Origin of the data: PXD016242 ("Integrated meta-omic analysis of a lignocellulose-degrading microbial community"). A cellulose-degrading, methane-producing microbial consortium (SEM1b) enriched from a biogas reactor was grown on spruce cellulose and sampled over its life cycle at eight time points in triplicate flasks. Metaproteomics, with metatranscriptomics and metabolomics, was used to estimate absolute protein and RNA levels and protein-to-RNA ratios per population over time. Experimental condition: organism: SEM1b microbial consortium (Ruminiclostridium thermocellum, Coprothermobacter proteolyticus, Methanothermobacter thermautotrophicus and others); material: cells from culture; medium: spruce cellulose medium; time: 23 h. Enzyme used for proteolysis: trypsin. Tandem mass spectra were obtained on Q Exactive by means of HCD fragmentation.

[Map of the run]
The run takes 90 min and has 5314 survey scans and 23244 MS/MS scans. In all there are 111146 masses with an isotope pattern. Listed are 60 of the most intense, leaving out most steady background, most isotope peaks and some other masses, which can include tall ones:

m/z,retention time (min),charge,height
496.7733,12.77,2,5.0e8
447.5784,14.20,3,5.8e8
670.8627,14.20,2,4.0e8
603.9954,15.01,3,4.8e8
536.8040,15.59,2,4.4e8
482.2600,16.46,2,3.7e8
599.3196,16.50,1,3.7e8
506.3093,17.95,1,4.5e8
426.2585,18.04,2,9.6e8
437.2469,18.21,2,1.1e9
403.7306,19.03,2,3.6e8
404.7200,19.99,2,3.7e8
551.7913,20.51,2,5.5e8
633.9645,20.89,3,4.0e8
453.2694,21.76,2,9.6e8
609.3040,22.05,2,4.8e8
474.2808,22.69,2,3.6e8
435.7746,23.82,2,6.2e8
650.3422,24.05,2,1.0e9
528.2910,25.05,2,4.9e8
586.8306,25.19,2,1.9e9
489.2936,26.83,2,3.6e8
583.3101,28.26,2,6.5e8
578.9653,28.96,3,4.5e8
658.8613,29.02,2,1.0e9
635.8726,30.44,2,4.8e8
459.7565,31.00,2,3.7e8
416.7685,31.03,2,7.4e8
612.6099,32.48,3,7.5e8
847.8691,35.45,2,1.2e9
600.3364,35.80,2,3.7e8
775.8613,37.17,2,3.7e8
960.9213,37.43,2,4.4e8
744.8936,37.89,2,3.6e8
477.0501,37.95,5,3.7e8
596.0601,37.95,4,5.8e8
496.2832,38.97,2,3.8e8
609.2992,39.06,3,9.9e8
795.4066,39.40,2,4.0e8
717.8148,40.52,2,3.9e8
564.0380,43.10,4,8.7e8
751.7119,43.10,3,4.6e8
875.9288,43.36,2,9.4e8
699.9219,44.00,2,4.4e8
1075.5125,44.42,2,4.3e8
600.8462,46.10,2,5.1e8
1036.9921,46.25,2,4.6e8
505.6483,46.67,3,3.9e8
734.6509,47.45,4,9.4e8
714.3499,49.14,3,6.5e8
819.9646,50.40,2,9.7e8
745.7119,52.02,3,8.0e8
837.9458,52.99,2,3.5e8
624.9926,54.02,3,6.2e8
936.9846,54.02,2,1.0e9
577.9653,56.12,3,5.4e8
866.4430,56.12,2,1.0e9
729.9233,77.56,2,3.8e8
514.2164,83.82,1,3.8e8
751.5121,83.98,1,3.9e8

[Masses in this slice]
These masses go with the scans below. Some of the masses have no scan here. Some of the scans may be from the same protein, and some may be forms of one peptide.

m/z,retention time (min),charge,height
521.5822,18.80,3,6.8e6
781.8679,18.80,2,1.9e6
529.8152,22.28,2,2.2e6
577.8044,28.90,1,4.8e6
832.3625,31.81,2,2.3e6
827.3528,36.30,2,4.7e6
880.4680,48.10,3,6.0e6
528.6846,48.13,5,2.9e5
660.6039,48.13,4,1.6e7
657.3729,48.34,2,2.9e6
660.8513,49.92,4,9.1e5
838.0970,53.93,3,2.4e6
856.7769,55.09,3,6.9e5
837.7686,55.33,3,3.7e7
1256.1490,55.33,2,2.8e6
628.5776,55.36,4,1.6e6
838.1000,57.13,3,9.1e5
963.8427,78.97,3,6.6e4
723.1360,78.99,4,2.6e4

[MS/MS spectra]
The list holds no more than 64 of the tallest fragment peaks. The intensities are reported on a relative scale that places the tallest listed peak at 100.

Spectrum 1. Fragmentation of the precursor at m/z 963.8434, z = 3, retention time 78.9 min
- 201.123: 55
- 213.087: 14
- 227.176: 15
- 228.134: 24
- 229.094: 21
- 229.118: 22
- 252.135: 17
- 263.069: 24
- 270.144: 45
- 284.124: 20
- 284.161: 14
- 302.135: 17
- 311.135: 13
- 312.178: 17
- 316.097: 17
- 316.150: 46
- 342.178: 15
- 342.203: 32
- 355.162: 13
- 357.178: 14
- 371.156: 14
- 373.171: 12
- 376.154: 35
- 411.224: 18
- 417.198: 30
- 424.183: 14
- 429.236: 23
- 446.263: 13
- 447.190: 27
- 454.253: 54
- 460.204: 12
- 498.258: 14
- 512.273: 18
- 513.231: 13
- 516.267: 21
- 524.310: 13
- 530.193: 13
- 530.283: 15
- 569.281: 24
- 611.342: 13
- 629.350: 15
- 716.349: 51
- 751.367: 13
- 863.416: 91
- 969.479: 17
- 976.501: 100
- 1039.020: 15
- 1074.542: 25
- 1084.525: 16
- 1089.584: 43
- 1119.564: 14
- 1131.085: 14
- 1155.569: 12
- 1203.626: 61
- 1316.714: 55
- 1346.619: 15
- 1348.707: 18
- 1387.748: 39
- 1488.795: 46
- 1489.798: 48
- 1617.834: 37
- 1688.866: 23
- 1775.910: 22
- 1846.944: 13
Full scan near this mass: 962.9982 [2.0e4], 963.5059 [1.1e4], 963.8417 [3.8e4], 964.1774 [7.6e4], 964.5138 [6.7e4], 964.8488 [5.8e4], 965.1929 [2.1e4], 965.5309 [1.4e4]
Peaks accounted for:
312.178: y2
454.253: y4
569.281: y5
716.349: y6
863.416: y7
976.501: y8
1089.584: y9
1203.626: y10
1316.714: y11
1387.748: y12
1488.795: y13
1617.834: y14
1688.866: y15
1775.910: y16
1846.944: y17
1039.020: y19++
1074.542: y20++
1131.085: y21++
201.123: b2
516.267: b5
629.350: b6
270.144: b3-H2O
498.258: b5-H2O
611.342: b6-H2O
227.176: int LL
228.134: int LN
229.118: int LD
284.124: int ATE-H2O
302.135: int ATE
316.150: int SLD
342.203: int LDL
373.171: int ATEA
417.198: int TSLD
429.236: int SLDL
1489.798: y13 iso1
Sequence: VTSLDLLATEASAETALNILFFDAAHR, 0.99
From: General secretion pathway protein E (epsE, B5Y9C5, Coprothermobacter proteolyticus)

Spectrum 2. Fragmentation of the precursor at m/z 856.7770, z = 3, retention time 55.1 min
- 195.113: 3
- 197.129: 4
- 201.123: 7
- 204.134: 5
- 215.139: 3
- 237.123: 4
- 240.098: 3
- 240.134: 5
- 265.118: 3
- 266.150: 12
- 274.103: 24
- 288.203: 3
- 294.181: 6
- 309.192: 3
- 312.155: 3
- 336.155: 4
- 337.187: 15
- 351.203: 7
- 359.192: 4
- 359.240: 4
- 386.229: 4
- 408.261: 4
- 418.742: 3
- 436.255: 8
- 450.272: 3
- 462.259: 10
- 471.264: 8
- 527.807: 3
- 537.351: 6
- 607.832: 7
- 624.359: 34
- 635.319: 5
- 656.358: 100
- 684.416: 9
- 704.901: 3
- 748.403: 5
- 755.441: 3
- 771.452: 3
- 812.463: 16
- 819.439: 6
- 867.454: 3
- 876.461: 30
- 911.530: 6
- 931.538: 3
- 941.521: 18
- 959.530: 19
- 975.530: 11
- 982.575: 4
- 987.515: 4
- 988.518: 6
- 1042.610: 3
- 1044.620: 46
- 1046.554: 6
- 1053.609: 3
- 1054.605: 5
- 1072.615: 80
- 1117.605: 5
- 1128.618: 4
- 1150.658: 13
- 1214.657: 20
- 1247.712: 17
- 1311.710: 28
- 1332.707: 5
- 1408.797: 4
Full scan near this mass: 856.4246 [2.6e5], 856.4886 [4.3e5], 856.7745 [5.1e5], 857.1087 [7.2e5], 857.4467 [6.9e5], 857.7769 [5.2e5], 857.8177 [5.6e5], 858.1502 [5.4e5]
Peaks accounted for:
204.134: y1
351.203: y2
450.272: y3
1128.618: y10
1332.707: y12
867.454: y16++
274.103: b3
Sequence: SADITYALSNSLGFGGHNVTIVFK[Carbamidomethyl], 0.35
From: 3-oxoacyl-[acyl-carrier-protein] synthase 2 (Cthe_0932, A3DDY7, Acetivibrio thermocellus), if the peptide is right

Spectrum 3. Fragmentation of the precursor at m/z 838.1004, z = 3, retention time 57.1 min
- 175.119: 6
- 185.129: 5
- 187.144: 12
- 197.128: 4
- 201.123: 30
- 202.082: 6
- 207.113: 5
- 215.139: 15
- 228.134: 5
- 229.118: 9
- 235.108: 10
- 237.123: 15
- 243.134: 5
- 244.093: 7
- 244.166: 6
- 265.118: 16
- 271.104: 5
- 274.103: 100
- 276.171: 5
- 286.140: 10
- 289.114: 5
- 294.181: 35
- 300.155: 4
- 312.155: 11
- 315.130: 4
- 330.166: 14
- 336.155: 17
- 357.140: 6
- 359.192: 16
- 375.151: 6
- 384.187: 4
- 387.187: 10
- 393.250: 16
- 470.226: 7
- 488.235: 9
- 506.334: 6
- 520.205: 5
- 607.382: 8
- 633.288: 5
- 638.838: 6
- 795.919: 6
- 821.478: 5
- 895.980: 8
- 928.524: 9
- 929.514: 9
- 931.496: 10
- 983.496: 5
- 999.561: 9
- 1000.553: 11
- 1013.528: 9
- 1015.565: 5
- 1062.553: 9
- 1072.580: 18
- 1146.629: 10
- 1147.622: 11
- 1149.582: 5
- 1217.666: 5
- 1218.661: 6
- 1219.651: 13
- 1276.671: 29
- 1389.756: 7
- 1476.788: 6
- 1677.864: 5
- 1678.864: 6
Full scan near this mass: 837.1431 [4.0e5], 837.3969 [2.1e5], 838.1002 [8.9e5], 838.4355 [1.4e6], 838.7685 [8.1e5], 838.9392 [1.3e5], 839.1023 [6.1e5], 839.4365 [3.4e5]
Peaks accounted for:
294.181: y2
393.250: y3
197.128: y3++
506.334: y4
607.382: y5
821.478: y7
1015.565: y9
1072.580: y10
1219.651: y11
1276.671: y12
638.838: y12++
1389.756: y13
1476.788: y14
795.919: y15++
1677.864: y16
895.980: y17++
931.496: y18++
274.103: b3
387.187: b4
488.235: b5
276.171: y2-H2O
470.226: b5-H2O
633.288: b6-H2O
359.192: a4
185.129: int AL
187.144: int IT-CO
201.123: int LS
202.082: int SN
207.113: int YA-CO
215.139: int IT
229.118: int DI
235.108: int YA
237.123: int TY-CO
265.118: int TY
271.104: int SNS-H2O
289.114: int SNS
300.155: int ADI
312.155: int DIT-H2O
330.166: int DIT
336.155: int TYA
1678.864: y16 iso1
Sequence: SADITYALSNSLGFGGHN[Deamidated]VTIVFK, 0.95
From: 3-oxoacyl-[acyl-carrier-protein] synthase 2 (Cthe_0932, A3DDY7, Acetivibrio thermocellus)

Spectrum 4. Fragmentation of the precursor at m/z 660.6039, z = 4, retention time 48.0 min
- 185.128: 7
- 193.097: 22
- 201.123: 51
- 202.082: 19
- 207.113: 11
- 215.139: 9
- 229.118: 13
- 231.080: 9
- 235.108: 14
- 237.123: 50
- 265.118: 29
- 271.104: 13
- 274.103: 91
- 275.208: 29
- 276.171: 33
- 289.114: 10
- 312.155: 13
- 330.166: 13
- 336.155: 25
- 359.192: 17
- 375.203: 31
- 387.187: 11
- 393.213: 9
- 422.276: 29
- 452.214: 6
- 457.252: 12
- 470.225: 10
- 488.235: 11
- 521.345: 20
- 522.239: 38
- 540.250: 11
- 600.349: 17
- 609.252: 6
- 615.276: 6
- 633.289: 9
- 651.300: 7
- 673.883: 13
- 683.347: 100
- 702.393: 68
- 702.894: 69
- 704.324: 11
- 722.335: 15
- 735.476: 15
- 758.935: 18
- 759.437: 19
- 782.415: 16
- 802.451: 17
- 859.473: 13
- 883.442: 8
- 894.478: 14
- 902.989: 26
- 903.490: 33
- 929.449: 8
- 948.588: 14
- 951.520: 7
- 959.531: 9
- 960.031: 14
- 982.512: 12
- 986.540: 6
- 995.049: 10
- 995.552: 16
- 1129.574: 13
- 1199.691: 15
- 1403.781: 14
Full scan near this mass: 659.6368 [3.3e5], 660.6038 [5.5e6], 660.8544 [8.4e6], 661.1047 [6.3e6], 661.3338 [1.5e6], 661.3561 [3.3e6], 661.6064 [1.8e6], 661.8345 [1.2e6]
Relative to scan 3, this peptide measures about 127.11 Da heavier. Recurring here: that scan's b3, b4 and b5. Shifted by that mass, divided by the ion's charge: that scan's y7 to 948.588 (y8 here), y10 to 1199.691 (y11 here), y12 to 1403.781 (y13 here), y12++ to 702.393 (y13++ here), y15++ to 859.473 (y16++ here).
Peaks accounted for:
275.208: y2
422.276: y3
521.345: y4
735.476: y6
948.588: y8
1199.691: y11
600.349: y11++
673.883: y12++
1403.781: y13
702.393: y13++
758.935: y14++
802.451: y15++
859.473: y16++
902.989: y17++
959.531: y18++
995.049: y19++
274.103: b3
387.187: b4
488.235: b5
651.300: b6
722.335: b7
894.478: y17-NH3++
986.540: y19-NH3++
470.225: b5-H2O
633.289: b6-H2O
704.324: b7-H2O
359.192: a4
271.104: int SNS-H2O
289.114: int SNS
312.155: int DIT-H2O
330.166: int DIT
336.155: int TYA
375.203: int LGFG
702.894: y13++ iso1
759.437: y14++ iso1
903.490: y17++ iso1
960.031: y18++ iso1
995.552: y19++ iso1
Sequence: SADITYALSNSLGFGGHNVTIVFKK, 0.99
From: 3-oxoacyl-[acyl-carrier-protein] synthase 2 (Cthe_0932, A3DDY7, Acetivibrio thermocellus)

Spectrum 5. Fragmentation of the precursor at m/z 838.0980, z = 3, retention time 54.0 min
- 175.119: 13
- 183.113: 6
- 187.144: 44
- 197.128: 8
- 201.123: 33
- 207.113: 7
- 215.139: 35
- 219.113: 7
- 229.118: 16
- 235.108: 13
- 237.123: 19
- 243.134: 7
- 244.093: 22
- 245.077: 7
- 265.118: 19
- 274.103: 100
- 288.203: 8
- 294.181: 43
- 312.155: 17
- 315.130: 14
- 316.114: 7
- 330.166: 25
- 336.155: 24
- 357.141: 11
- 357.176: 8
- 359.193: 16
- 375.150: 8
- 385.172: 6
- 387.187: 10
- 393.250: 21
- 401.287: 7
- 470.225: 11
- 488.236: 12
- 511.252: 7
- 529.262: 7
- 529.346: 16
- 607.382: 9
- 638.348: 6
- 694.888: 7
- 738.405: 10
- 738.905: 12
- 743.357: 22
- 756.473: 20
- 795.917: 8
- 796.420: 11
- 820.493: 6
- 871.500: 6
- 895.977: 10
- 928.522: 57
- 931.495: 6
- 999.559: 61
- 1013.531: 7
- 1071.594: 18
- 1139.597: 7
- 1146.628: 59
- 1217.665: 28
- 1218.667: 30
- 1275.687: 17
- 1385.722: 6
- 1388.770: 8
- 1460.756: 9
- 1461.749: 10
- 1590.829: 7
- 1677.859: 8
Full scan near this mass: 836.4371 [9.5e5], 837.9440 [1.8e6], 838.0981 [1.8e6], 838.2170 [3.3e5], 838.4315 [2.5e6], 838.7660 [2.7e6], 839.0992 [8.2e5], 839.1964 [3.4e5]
The same precursor as scan 3, but 3 min earlier. A modification may sit on another residue here, which would move the fragments between the two sites. Shared peaks include that scan's y2, y3, y3++, y5, y15++, y16, y17++ and y18++.
Peaks accounted for:
294.181: y2
393.250: y3
197.128: y3++
607.382: y5
820.493: y7
1071.594: y10
1218.667: y11
1275.687: y12
638.348: y12++
1388.770: y13
694.888: y13++
738.405: y14++
1590.829: y15
795.917: y15++
1677.859: y16
895.977: y17++
931.495: y18++
274.103: b3
387.187: b4
488.236: b5
470.225: b5-H2O
359.193: a4
312.155: int DIT-H2O
330.166: int DIT
336.155: int TYA
738.905: y14++ iso1
796.420: y15++ iso1
Sequence: SADITYALSN[Deamidated]SLGFGGHNVTIVFK, 0.98
From: 3-oxoacyl-[acyl-carrier-protein] synthase 2 (Cthe_0932, A3DDY7, Acetivibrio thermocellus)

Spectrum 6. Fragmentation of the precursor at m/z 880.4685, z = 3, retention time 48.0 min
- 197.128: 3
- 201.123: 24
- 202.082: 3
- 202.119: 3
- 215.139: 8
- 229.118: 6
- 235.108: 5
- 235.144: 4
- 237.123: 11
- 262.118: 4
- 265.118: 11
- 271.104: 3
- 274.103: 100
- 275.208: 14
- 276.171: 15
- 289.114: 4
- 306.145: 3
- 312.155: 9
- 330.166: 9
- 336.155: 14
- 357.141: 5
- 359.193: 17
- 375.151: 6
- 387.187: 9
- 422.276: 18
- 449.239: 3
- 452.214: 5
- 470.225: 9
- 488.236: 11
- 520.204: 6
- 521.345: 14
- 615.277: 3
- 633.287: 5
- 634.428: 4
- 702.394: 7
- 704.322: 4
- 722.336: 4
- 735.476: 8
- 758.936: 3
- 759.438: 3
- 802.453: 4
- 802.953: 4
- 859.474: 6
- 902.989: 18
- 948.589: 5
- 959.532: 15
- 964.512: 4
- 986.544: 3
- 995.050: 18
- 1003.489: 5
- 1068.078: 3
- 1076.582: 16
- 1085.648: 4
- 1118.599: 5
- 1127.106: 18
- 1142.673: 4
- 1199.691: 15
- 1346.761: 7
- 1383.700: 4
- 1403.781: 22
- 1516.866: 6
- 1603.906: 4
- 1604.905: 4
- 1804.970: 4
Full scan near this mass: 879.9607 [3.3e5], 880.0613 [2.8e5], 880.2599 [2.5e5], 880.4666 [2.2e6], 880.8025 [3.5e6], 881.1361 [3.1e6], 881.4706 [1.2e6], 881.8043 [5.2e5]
Same neutral mass as scan 4, at another charge and at about the same time. Recurring here: that scan's y13, y13++, y14++, y15++, y16++, y17++, y18++ and y19++.
Peaks accounted for:
275.208: y2
422.276: y3
521.345: y4
634.428: y5
735.476: y6
948.589: y8
1085.648: y9
1142.673: y10
1199.691: y11
1346.761: y12
1403.781: y13
702.394: y13++
1516.866: y14
758.936: y14++
1603.906: y15
802.453: y15++
859.474: y16++
1804.970: y17
902.989: y17++
959.532: y18++
995.050: y19++
1076.582: y20++
1127.106: y21++
274.103: b3
387.187: b4
488.236: b5
722.336: b7
1003.489: b20++
986.544: y19-NH3++
1068.078: y20-NH3++
1118.599: y21-NH3++
470.225: b5-H2O
633.287: b6-H2O
704.322: b7-H2O
359.193: a4
197.128: int IT-H2O
201.123: int LS
202.082: int SN
215.139: int IT
229.118: int DI
235.108: int YA
237.123: int TY-CO
262.118: int GFG
265.118: int TY
271.104: int SNS-H2O
276.171: int FK
289.114: int SNS
312.155: int DIT-H2O
330.166: int DIT
336.155: int TYA
449.239: int ITYA
759.438: y14++ iso1
802.953: y15++ iso1
1604.905: y15 iso1
Sequence: SADITYALSNSLGFGGHNVTIVFKK, 0.99
From: 3-oxoacyl-[acyl-carrier-protein] synthase 2 (Cthe_0932, A3DDY7, Acetivibrio thermocellus)

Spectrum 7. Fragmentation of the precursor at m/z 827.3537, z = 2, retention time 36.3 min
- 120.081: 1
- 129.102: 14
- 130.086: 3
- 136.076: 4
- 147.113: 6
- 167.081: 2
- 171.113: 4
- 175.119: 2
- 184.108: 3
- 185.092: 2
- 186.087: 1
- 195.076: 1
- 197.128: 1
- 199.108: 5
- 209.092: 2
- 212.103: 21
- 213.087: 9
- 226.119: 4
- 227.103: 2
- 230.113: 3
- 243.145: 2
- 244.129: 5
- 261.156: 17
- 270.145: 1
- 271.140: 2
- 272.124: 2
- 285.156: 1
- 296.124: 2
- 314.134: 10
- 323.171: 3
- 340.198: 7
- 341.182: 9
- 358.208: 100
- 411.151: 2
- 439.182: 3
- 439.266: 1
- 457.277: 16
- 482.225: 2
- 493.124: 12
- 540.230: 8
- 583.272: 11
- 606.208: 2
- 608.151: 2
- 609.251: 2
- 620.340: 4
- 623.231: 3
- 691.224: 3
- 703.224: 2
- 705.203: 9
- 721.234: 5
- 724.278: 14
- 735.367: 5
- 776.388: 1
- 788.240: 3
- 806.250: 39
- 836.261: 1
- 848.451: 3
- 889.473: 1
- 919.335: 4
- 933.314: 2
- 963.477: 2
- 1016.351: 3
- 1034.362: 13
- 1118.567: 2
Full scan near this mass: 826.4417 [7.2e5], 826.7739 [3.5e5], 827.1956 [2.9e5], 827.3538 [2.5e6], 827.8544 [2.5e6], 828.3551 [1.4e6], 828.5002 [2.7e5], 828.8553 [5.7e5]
Peaks accounted for:
147.113: y1
261.156: y2
358.208: y3
457.277: y4
620.340: y5
735.367: y6
848.451: y7
963.477: y8
199.108: b2
314.134: b3
540.230: b5
691.224: b6
806.250: b7
919.335: b8
1034.362: b9
129.102: y1-H2O
130.086: y1-NH3
243.145: y2-H2O
244.129: y2-NH3
340.198: y3-H2O
341.182: y3-NH3
439.266: y4-H2O
296.124: b3-H2O
788.240: b7-H2O
1016.351: b9-H2O
171.113: a2
184.108: int PN-CO
185.092: int PD-CO
197.128: int VP
209.092: int PE-H2O
212.103: int PN
213.087: int PD
227.103: int PE
439.182: int PDPE
493.124: int DPEC[Trioxidation]
606.208: int PEC[Trioxidation]DL
705.203: int PDPEC[Trioxidation]D
721.234: int PEC[Trioxidation]DLD
136.076: Imm-Y
Sequence: TPDPEC[Trioxidation]DLDYVPNK, 0.90
From: 3-oxoacyl-[acyl-carrier-protein] synthase 2 (Cthe_0932, A3DDY7, Acetivibrio thermocellus)

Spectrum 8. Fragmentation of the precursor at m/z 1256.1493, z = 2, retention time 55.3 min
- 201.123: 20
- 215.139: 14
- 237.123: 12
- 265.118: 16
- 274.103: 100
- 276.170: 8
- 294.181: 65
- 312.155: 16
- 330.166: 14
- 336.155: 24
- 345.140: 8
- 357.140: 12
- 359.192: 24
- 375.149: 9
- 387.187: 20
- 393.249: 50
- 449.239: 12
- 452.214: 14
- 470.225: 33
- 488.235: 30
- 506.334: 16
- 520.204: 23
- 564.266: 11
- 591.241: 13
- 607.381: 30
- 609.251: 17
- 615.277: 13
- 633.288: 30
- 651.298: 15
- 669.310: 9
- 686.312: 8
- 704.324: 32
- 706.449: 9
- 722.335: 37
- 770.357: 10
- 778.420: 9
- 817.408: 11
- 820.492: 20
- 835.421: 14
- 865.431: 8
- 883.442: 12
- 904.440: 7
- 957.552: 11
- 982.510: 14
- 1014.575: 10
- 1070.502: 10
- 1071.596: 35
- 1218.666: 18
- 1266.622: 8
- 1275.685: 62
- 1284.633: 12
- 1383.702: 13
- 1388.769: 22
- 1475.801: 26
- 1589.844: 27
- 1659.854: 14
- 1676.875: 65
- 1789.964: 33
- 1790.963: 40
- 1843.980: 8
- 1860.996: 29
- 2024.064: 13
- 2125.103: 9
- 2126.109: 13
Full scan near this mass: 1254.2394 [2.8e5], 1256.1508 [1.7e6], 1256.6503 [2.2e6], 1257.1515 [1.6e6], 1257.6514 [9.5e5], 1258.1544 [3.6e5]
Against scan 5, this peptide measures about 0.99 Da lighter. Recurring here: that scan's y2, y3, y5, y7, y10, y11, y12 and y13. Shifted by that mass: scan 5's y15 to 1589.844, y16 to 1676.875.
Peaks accounted for:
294.181: y2
393.249: y3
506.334: y4
607.381: y5
706.449: y6
820.492: y7
957.552: y8
1014.575: y9
1071.596: y10
1218.666: y11
1275.685: y12
1388.769: y13
1475.801: y14
1589.844: y15
1676.875: y16
1789.964: y17
1860.996: y18
2024.064: y19
2125.103: y20
274.103: b3
387.187: b4
488.235: b5
651.298: b6
722.335: b7
835.421: b8
276.170: y2-H2O
1659.854: y16-NH3
1843.980: y18-NH3
470.225: b5-H2O
633.288: b6-H2O
704.324: b7-H2O
817.408: b8-H2O
904.440: b9-H2O
359.192: a4
201.123: int LS
215.139: int IT
237.123: int TY-CO
265.118: int TY
312.155: int DIT-H2O
330.166: int DIT
336.155: int TYA
449.239: int ITYA
1790.963: y17 iso1
2126.109: y20 iso1
Sequence: SADITYALSNSLGFGGHNVTIVFK, 0.99
From: 3-oxoacyl-[acyl-carrier-protein] synthase 2 (Cthe_0932, A3DDY7, Acetivibrio thermocellus)

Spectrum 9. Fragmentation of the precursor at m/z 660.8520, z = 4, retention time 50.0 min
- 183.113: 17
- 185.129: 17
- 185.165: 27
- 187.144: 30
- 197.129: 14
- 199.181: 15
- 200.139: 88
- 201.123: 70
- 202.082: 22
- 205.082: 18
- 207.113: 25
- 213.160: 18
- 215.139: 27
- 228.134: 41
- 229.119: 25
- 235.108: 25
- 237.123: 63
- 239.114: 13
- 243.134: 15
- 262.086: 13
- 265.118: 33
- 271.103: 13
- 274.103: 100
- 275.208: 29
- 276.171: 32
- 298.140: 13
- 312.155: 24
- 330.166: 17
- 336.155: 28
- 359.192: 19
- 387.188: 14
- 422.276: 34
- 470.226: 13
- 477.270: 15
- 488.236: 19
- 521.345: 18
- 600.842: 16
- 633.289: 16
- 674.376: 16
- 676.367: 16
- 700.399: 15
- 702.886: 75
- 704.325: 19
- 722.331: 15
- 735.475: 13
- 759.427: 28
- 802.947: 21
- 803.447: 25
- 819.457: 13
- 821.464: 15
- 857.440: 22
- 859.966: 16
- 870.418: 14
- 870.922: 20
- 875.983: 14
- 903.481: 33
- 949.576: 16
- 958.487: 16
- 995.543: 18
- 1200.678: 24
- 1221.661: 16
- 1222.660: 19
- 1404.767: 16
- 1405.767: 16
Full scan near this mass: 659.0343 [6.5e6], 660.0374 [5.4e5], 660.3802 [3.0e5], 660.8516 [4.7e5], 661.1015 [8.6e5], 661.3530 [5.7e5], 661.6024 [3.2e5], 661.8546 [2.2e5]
Against scan 4, the neutral mass is about 0.99 Da heavier. The peaks in common include scan 4's b3, b4, b5, b7, y2, y3, y4 and y6. Shifted by that mass, divided by the ion's charge: that scan's y8 to 949.576, y11 to 1200.678, y11++ to 600.842, y12++ to 674.376, y13 to 1404.767.
Peaks accounted for:
275.208: y2
422.276: y3
521.345: y4
735.475: y6
949.576: y8
1200.678: y11
600.842: y11++
674.376: y12++
1404.767: y13
702.886: y13++
759.427: y14++
802.947: y15++
859.966: y16++
903.481: y17++
995.543: y19++
274.103: b3
387.188: b4
488.236: b5
722.331: b7
470.226: b5-H2O
633.289: b6-H2O
704.325: b7-H2O
359.192: a4
312.155: int DIT-H2O
330.166: int DIT
336.155: int TYA
803.447: y15++ iso1
1405.767: y13 iso1
Sequence: SADITYALSNSLGFGGHN[Deamidated]VTIVFKK, 0.95
From: 3-oxoacyl-[acyl-carrier-protein] synthase 2 (Cthe_0932, A3DDY7, Acetivibrio thermocellus)

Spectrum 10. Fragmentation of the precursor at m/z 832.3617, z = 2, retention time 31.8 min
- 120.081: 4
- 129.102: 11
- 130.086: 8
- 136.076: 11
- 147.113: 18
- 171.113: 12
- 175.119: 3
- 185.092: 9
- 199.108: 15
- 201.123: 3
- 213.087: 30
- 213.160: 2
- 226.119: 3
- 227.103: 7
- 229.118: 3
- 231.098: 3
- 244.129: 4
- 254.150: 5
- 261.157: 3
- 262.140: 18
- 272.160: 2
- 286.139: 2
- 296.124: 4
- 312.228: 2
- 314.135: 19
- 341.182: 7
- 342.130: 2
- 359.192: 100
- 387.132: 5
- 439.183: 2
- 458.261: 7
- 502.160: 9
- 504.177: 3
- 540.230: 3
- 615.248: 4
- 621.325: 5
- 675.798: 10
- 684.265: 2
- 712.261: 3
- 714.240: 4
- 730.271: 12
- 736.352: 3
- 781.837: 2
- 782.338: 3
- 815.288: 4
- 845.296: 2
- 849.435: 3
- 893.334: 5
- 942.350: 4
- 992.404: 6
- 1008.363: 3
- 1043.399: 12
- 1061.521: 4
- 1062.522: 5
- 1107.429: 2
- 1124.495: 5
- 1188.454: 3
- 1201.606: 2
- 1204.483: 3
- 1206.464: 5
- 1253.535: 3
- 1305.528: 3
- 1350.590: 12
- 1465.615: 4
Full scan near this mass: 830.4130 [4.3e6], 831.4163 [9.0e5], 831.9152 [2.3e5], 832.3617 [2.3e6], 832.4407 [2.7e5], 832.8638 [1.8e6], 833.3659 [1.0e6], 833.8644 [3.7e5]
Against scan 7, this peptide measures about 10.02 Da heavier. Recurring here: that scan's b2, b3, b5 and y1.
Peaks accounted for:
147.113: y1
262.140: y2
359.192: y3
458.261: y4
621.325: y5
736.352: y6
849.435: y7
1124.495: y9
1253.535: y10
1350.590: y11
675.798: y11++
1465.615: y12
781.837: y13++
199.108: b2
314.135: b3
540.230: b5
815.288: b7
1043.399: b9
1206.464: b10
1305.528: b11
129.102: y1-H2O
130.086: y1-NH3
244.129: y2-H2O
341.182: y3-H2O
296.124: b3-H2O
1188.454: b10-H2O
171.113: a2
286.139: a3
185.092: int PD-CO
201.123: int DL-CO
213.087: int PD
227.103: int PE
229.118: int DL
342.130: int DPE
387.132: int PEC[Carbamidomethyl]
439.183: int PDPE
502.160: int DPEC[Carbamidomethyl]
504.177: int C[Carbamidomethyl]DLD
615.248: int PEC[Carbamidomethyl]DL
714.240: int PDPEC[Carbamidomethyl]D
730.271: int PEC[Carbamidomethyl]DLD
136.076: Imm-Y
782.338: y13++ iso1
Sequence: TPDPEC[Carbamidomethyl]DLDYVPN[Deamidated]K, 0.98
From: 3-oxoacyl-[acyl-carrier-protein] synthase 2 (Cthe_0932, A3DDY7, Acetivibrio thermocellus)

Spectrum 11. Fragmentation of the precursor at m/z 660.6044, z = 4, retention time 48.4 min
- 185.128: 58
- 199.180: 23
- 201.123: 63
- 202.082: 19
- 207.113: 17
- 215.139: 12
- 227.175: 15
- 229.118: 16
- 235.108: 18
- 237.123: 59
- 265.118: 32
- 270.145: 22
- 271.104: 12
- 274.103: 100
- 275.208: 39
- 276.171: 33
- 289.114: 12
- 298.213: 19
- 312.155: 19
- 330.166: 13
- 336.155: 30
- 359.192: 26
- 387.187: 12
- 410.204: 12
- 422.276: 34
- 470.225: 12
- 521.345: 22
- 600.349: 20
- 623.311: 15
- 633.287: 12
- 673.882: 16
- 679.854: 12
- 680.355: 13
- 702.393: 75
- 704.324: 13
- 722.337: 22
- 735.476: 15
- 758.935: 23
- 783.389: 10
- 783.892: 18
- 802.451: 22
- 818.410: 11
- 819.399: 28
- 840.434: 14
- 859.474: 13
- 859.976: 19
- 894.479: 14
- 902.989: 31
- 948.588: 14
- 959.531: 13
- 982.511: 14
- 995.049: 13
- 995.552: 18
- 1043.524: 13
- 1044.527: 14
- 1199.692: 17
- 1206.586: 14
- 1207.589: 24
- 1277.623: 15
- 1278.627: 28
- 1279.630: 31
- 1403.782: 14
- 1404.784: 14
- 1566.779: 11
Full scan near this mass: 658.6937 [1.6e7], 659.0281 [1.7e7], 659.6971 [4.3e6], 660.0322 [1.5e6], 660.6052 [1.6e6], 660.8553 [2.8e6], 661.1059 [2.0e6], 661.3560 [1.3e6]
The same precursor as scan 4 and at about the same time. Recurring here: that scan's y13, y13++, y14++, y15++, y16++, y17++, y18++ and y19++.
Peaks accounted for:
275.208: y2
422.276: y3
521.345: y4
735.476: y6
948.588: y8
1199.692: y11
600.349: y11++
673.882: y12++
1403.782: y13
702.393: y13++
758.935: y14++
802.451: y15++
859.474: y16++
902.989: y17++
959.531: y18++
995.049: y19++
274.103: b3
387.187: b4
722.337: b7
894.479: y17-NH3++
470.225: b5-H2O
633.287: b6-H2O
704.324: b7-H2O
359.192: a4
271.104: int SNS-H2O
289.114: int SNS
312.155: int DIT-H2O
330.166: int DIT
336.155: int TYA
859.976: y16++ iso1
995.552: y19++ iso1
1404.784: y13 iso1
Sequence: SADITYALSNSLGFGGHNVTIVFKK, 0.99
From: 3-oxoacyl-[acyl-carrier-protein] synthase 2 (Cthe_0932, A3DDY7, Acetivibrio thermocellus)

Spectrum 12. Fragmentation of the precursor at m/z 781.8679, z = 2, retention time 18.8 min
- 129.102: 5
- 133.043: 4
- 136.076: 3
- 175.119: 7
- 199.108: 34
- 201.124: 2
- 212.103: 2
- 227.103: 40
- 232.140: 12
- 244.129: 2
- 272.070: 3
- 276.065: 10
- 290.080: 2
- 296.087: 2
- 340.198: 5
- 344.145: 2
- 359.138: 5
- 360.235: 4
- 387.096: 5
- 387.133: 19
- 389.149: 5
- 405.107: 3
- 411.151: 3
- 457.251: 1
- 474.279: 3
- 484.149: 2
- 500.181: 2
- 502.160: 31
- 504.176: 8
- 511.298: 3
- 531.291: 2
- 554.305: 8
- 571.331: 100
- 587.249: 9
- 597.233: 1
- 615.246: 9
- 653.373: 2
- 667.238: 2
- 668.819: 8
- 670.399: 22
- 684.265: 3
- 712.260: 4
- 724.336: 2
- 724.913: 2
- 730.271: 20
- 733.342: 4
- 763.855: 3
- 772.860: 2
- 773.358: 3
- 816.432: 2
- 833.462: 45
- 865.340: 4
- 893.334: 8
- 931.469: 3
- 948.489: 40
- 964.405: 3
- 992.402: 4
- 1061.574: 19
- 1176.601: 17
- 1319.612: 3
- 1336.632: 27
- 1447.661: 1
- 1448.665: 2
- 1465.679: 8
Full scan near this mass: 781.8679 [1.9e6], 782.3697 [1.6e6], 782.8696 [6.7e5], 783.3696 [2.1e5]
Peaks accounted for:
175.119: y1
232.140: y2
360.235: y3
474.279: y4
571.331: y5
670.399: y6
833.462: y7
948.489: y8
1061.574: y9
531.291: y9++
1176.601: y10
1336.632: y11
668.819: y11++
1465.679: y12
733.342: y12++
227.103: b2
387.133: b3
502.160: b4
615.246: b5
730.271: b6
893.334: b7
992.402: b8
457.251: y4-NH3
554.305: y5-NH3
653.373: y6-NH3
816.432: y7-NH3
931.469: y8-NH3
1319.612: y11-NH3
1447.661: y12-H2O
724.336: y12-H2O++
484.149: b4-H2O
597.233: b5-H2O
712.260: b6-H2O
199.108: a2
359.138: a3
587.249: a5
865.340: a7
964.405: a8
772.860: parent-H2O++
773.358: parent-NH3++
212.103: int PN
272.070: int EC[Carbamidomethyl]-H2O
276.065: int C[Carbamidomethyl]D
290.080: int EC[Carbamidomethyl]
340.198: int PNK
344.145: int DLD
387.096: int EC[Carbamidomethyl]D-H2O
389.149: int C[Carbamidomethyl]DL
405.107: int EC[Carbamidomethyl]D
504.176: int C[Carbamidomethyl]DLD
133.043: Imm-C(cam)
136.076: Imm-Y
1448.665: y12-H2O iso1
Sequence: PEC[Carbamidomethyl]DLDYVPNKGR, 0.99
From: 3-oxoacyl-[acyl-carrier-protein] synthase 2 (Cthe_0932, A3DDY7, Acetivibrio thermocellus)

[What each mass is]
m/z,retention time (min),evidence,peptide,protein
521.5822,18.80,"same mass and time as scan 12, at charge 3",PEC[Carbamidomethyl]DLDYVPNKGR,3-oxoacyl-[acyl-carrier-protein] synthase 2 (A3DDY7)
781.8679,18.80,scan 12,PEC[Carbamidomethyl]DLDYVPNKGR,3-oxoacyl-[acyl-carrier-protein] synthase 2 (A3DDY7)
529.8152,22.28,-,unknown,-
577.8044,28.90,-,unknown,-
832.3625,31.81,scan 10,TPDPEC[Carbamidomethyl]DLDYVPN[Deamidated]K,3-oxoacyl-[acyl-carrier-protein] synthase 2 (A3DDY7)
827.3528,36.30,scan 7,TPDPEC[Trioxidation]DLDYVPNK,3-oxoacyl-[acyl-carrier-protein] synthase 2 (A3DDY7)
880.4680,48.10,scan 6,SADITYALSNSLGFGGHNVTIVFKK,3-oxoacyl-[acyl-carrier-protein] synthase 2 (A3DDY7)
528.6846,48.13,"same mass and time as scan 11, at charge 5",SADITYALSNSLGFGGHNVTIVFKK,3-oxoacyl-[acyl-carrier-protein] synthase 2 (A3DDY7)
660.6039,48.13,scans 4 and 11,SADITYALSNSLGFGGHNVTIVFKK,3-oxoacyl-[acyl-carrier-protein] synthase 2 (A3DDY7)
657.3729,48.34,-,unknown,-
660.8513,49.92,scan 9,SADITYALSNSLGFGGHN[Deamidated]VTIVFKK,3-oxoacyl-[acyl-carrier-protein] synthase 2 (A3DDY7)
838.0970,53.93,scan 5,SADITYALSN[Deamidated]SLGFGGHNVTIVFK,3-oxoacyl-[acyl-carrier-protein] synthase 2 (A3DDY7)
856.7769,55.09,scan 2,SADITYALSNSLGFGGHNVTIVFK[Carbamidomethyl] (only a guess),"3-oxoacyl-[acyl-carrier-protein] synthase 2 (A3DDY7), if the peptide is right"
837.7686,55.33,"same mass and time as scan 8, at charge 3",SADITYALSNSLGFGGHNVTIVFK,3-oxoacyl-[acyl-carrier-protein] synthase 2 (A3DDY7)
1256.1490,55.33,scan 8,SADITYALSNSLGFGGHNVTIVFK,3-oxoacyl-[acyl-carrier-protein] synthase 2 (A3DDY7)
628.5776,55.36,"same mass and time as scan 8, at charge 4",SADITYALSNSLGFGGHNVTIVFK,3-oxoacyl-[acyl-carrier-protein] synthase 2 (A3DDY7)
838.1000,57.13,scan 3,SADITYALSNSLGFGGHN[Deamidated]VTIVFK,3-oxoacyl-[acyl-carrier-protein] synthase 2 (A3DDY7)
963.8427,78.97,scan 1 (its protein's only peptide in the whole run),VTSLDLLATEASAETALNILFFDAAHR,epsE (rests on one peptide)
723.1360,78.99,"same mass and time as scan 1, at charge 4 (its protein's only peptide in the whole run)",VTSLDLLATEASAETALNILFFDAAHR,epsE (rests on one peptide)

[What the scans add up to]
- Scans 3, 4, 5, 6, 7, 8, 9, 10, 11 and 12: 4 peptides of 3-oxoacyl-[acyl-carrier-protein] synthase 2 (Cthe_0932, A3DDY7, Acetivibrio thermocellus). These scans cover residues 369-409 of its 411 residues. Scan 2 may belong here too.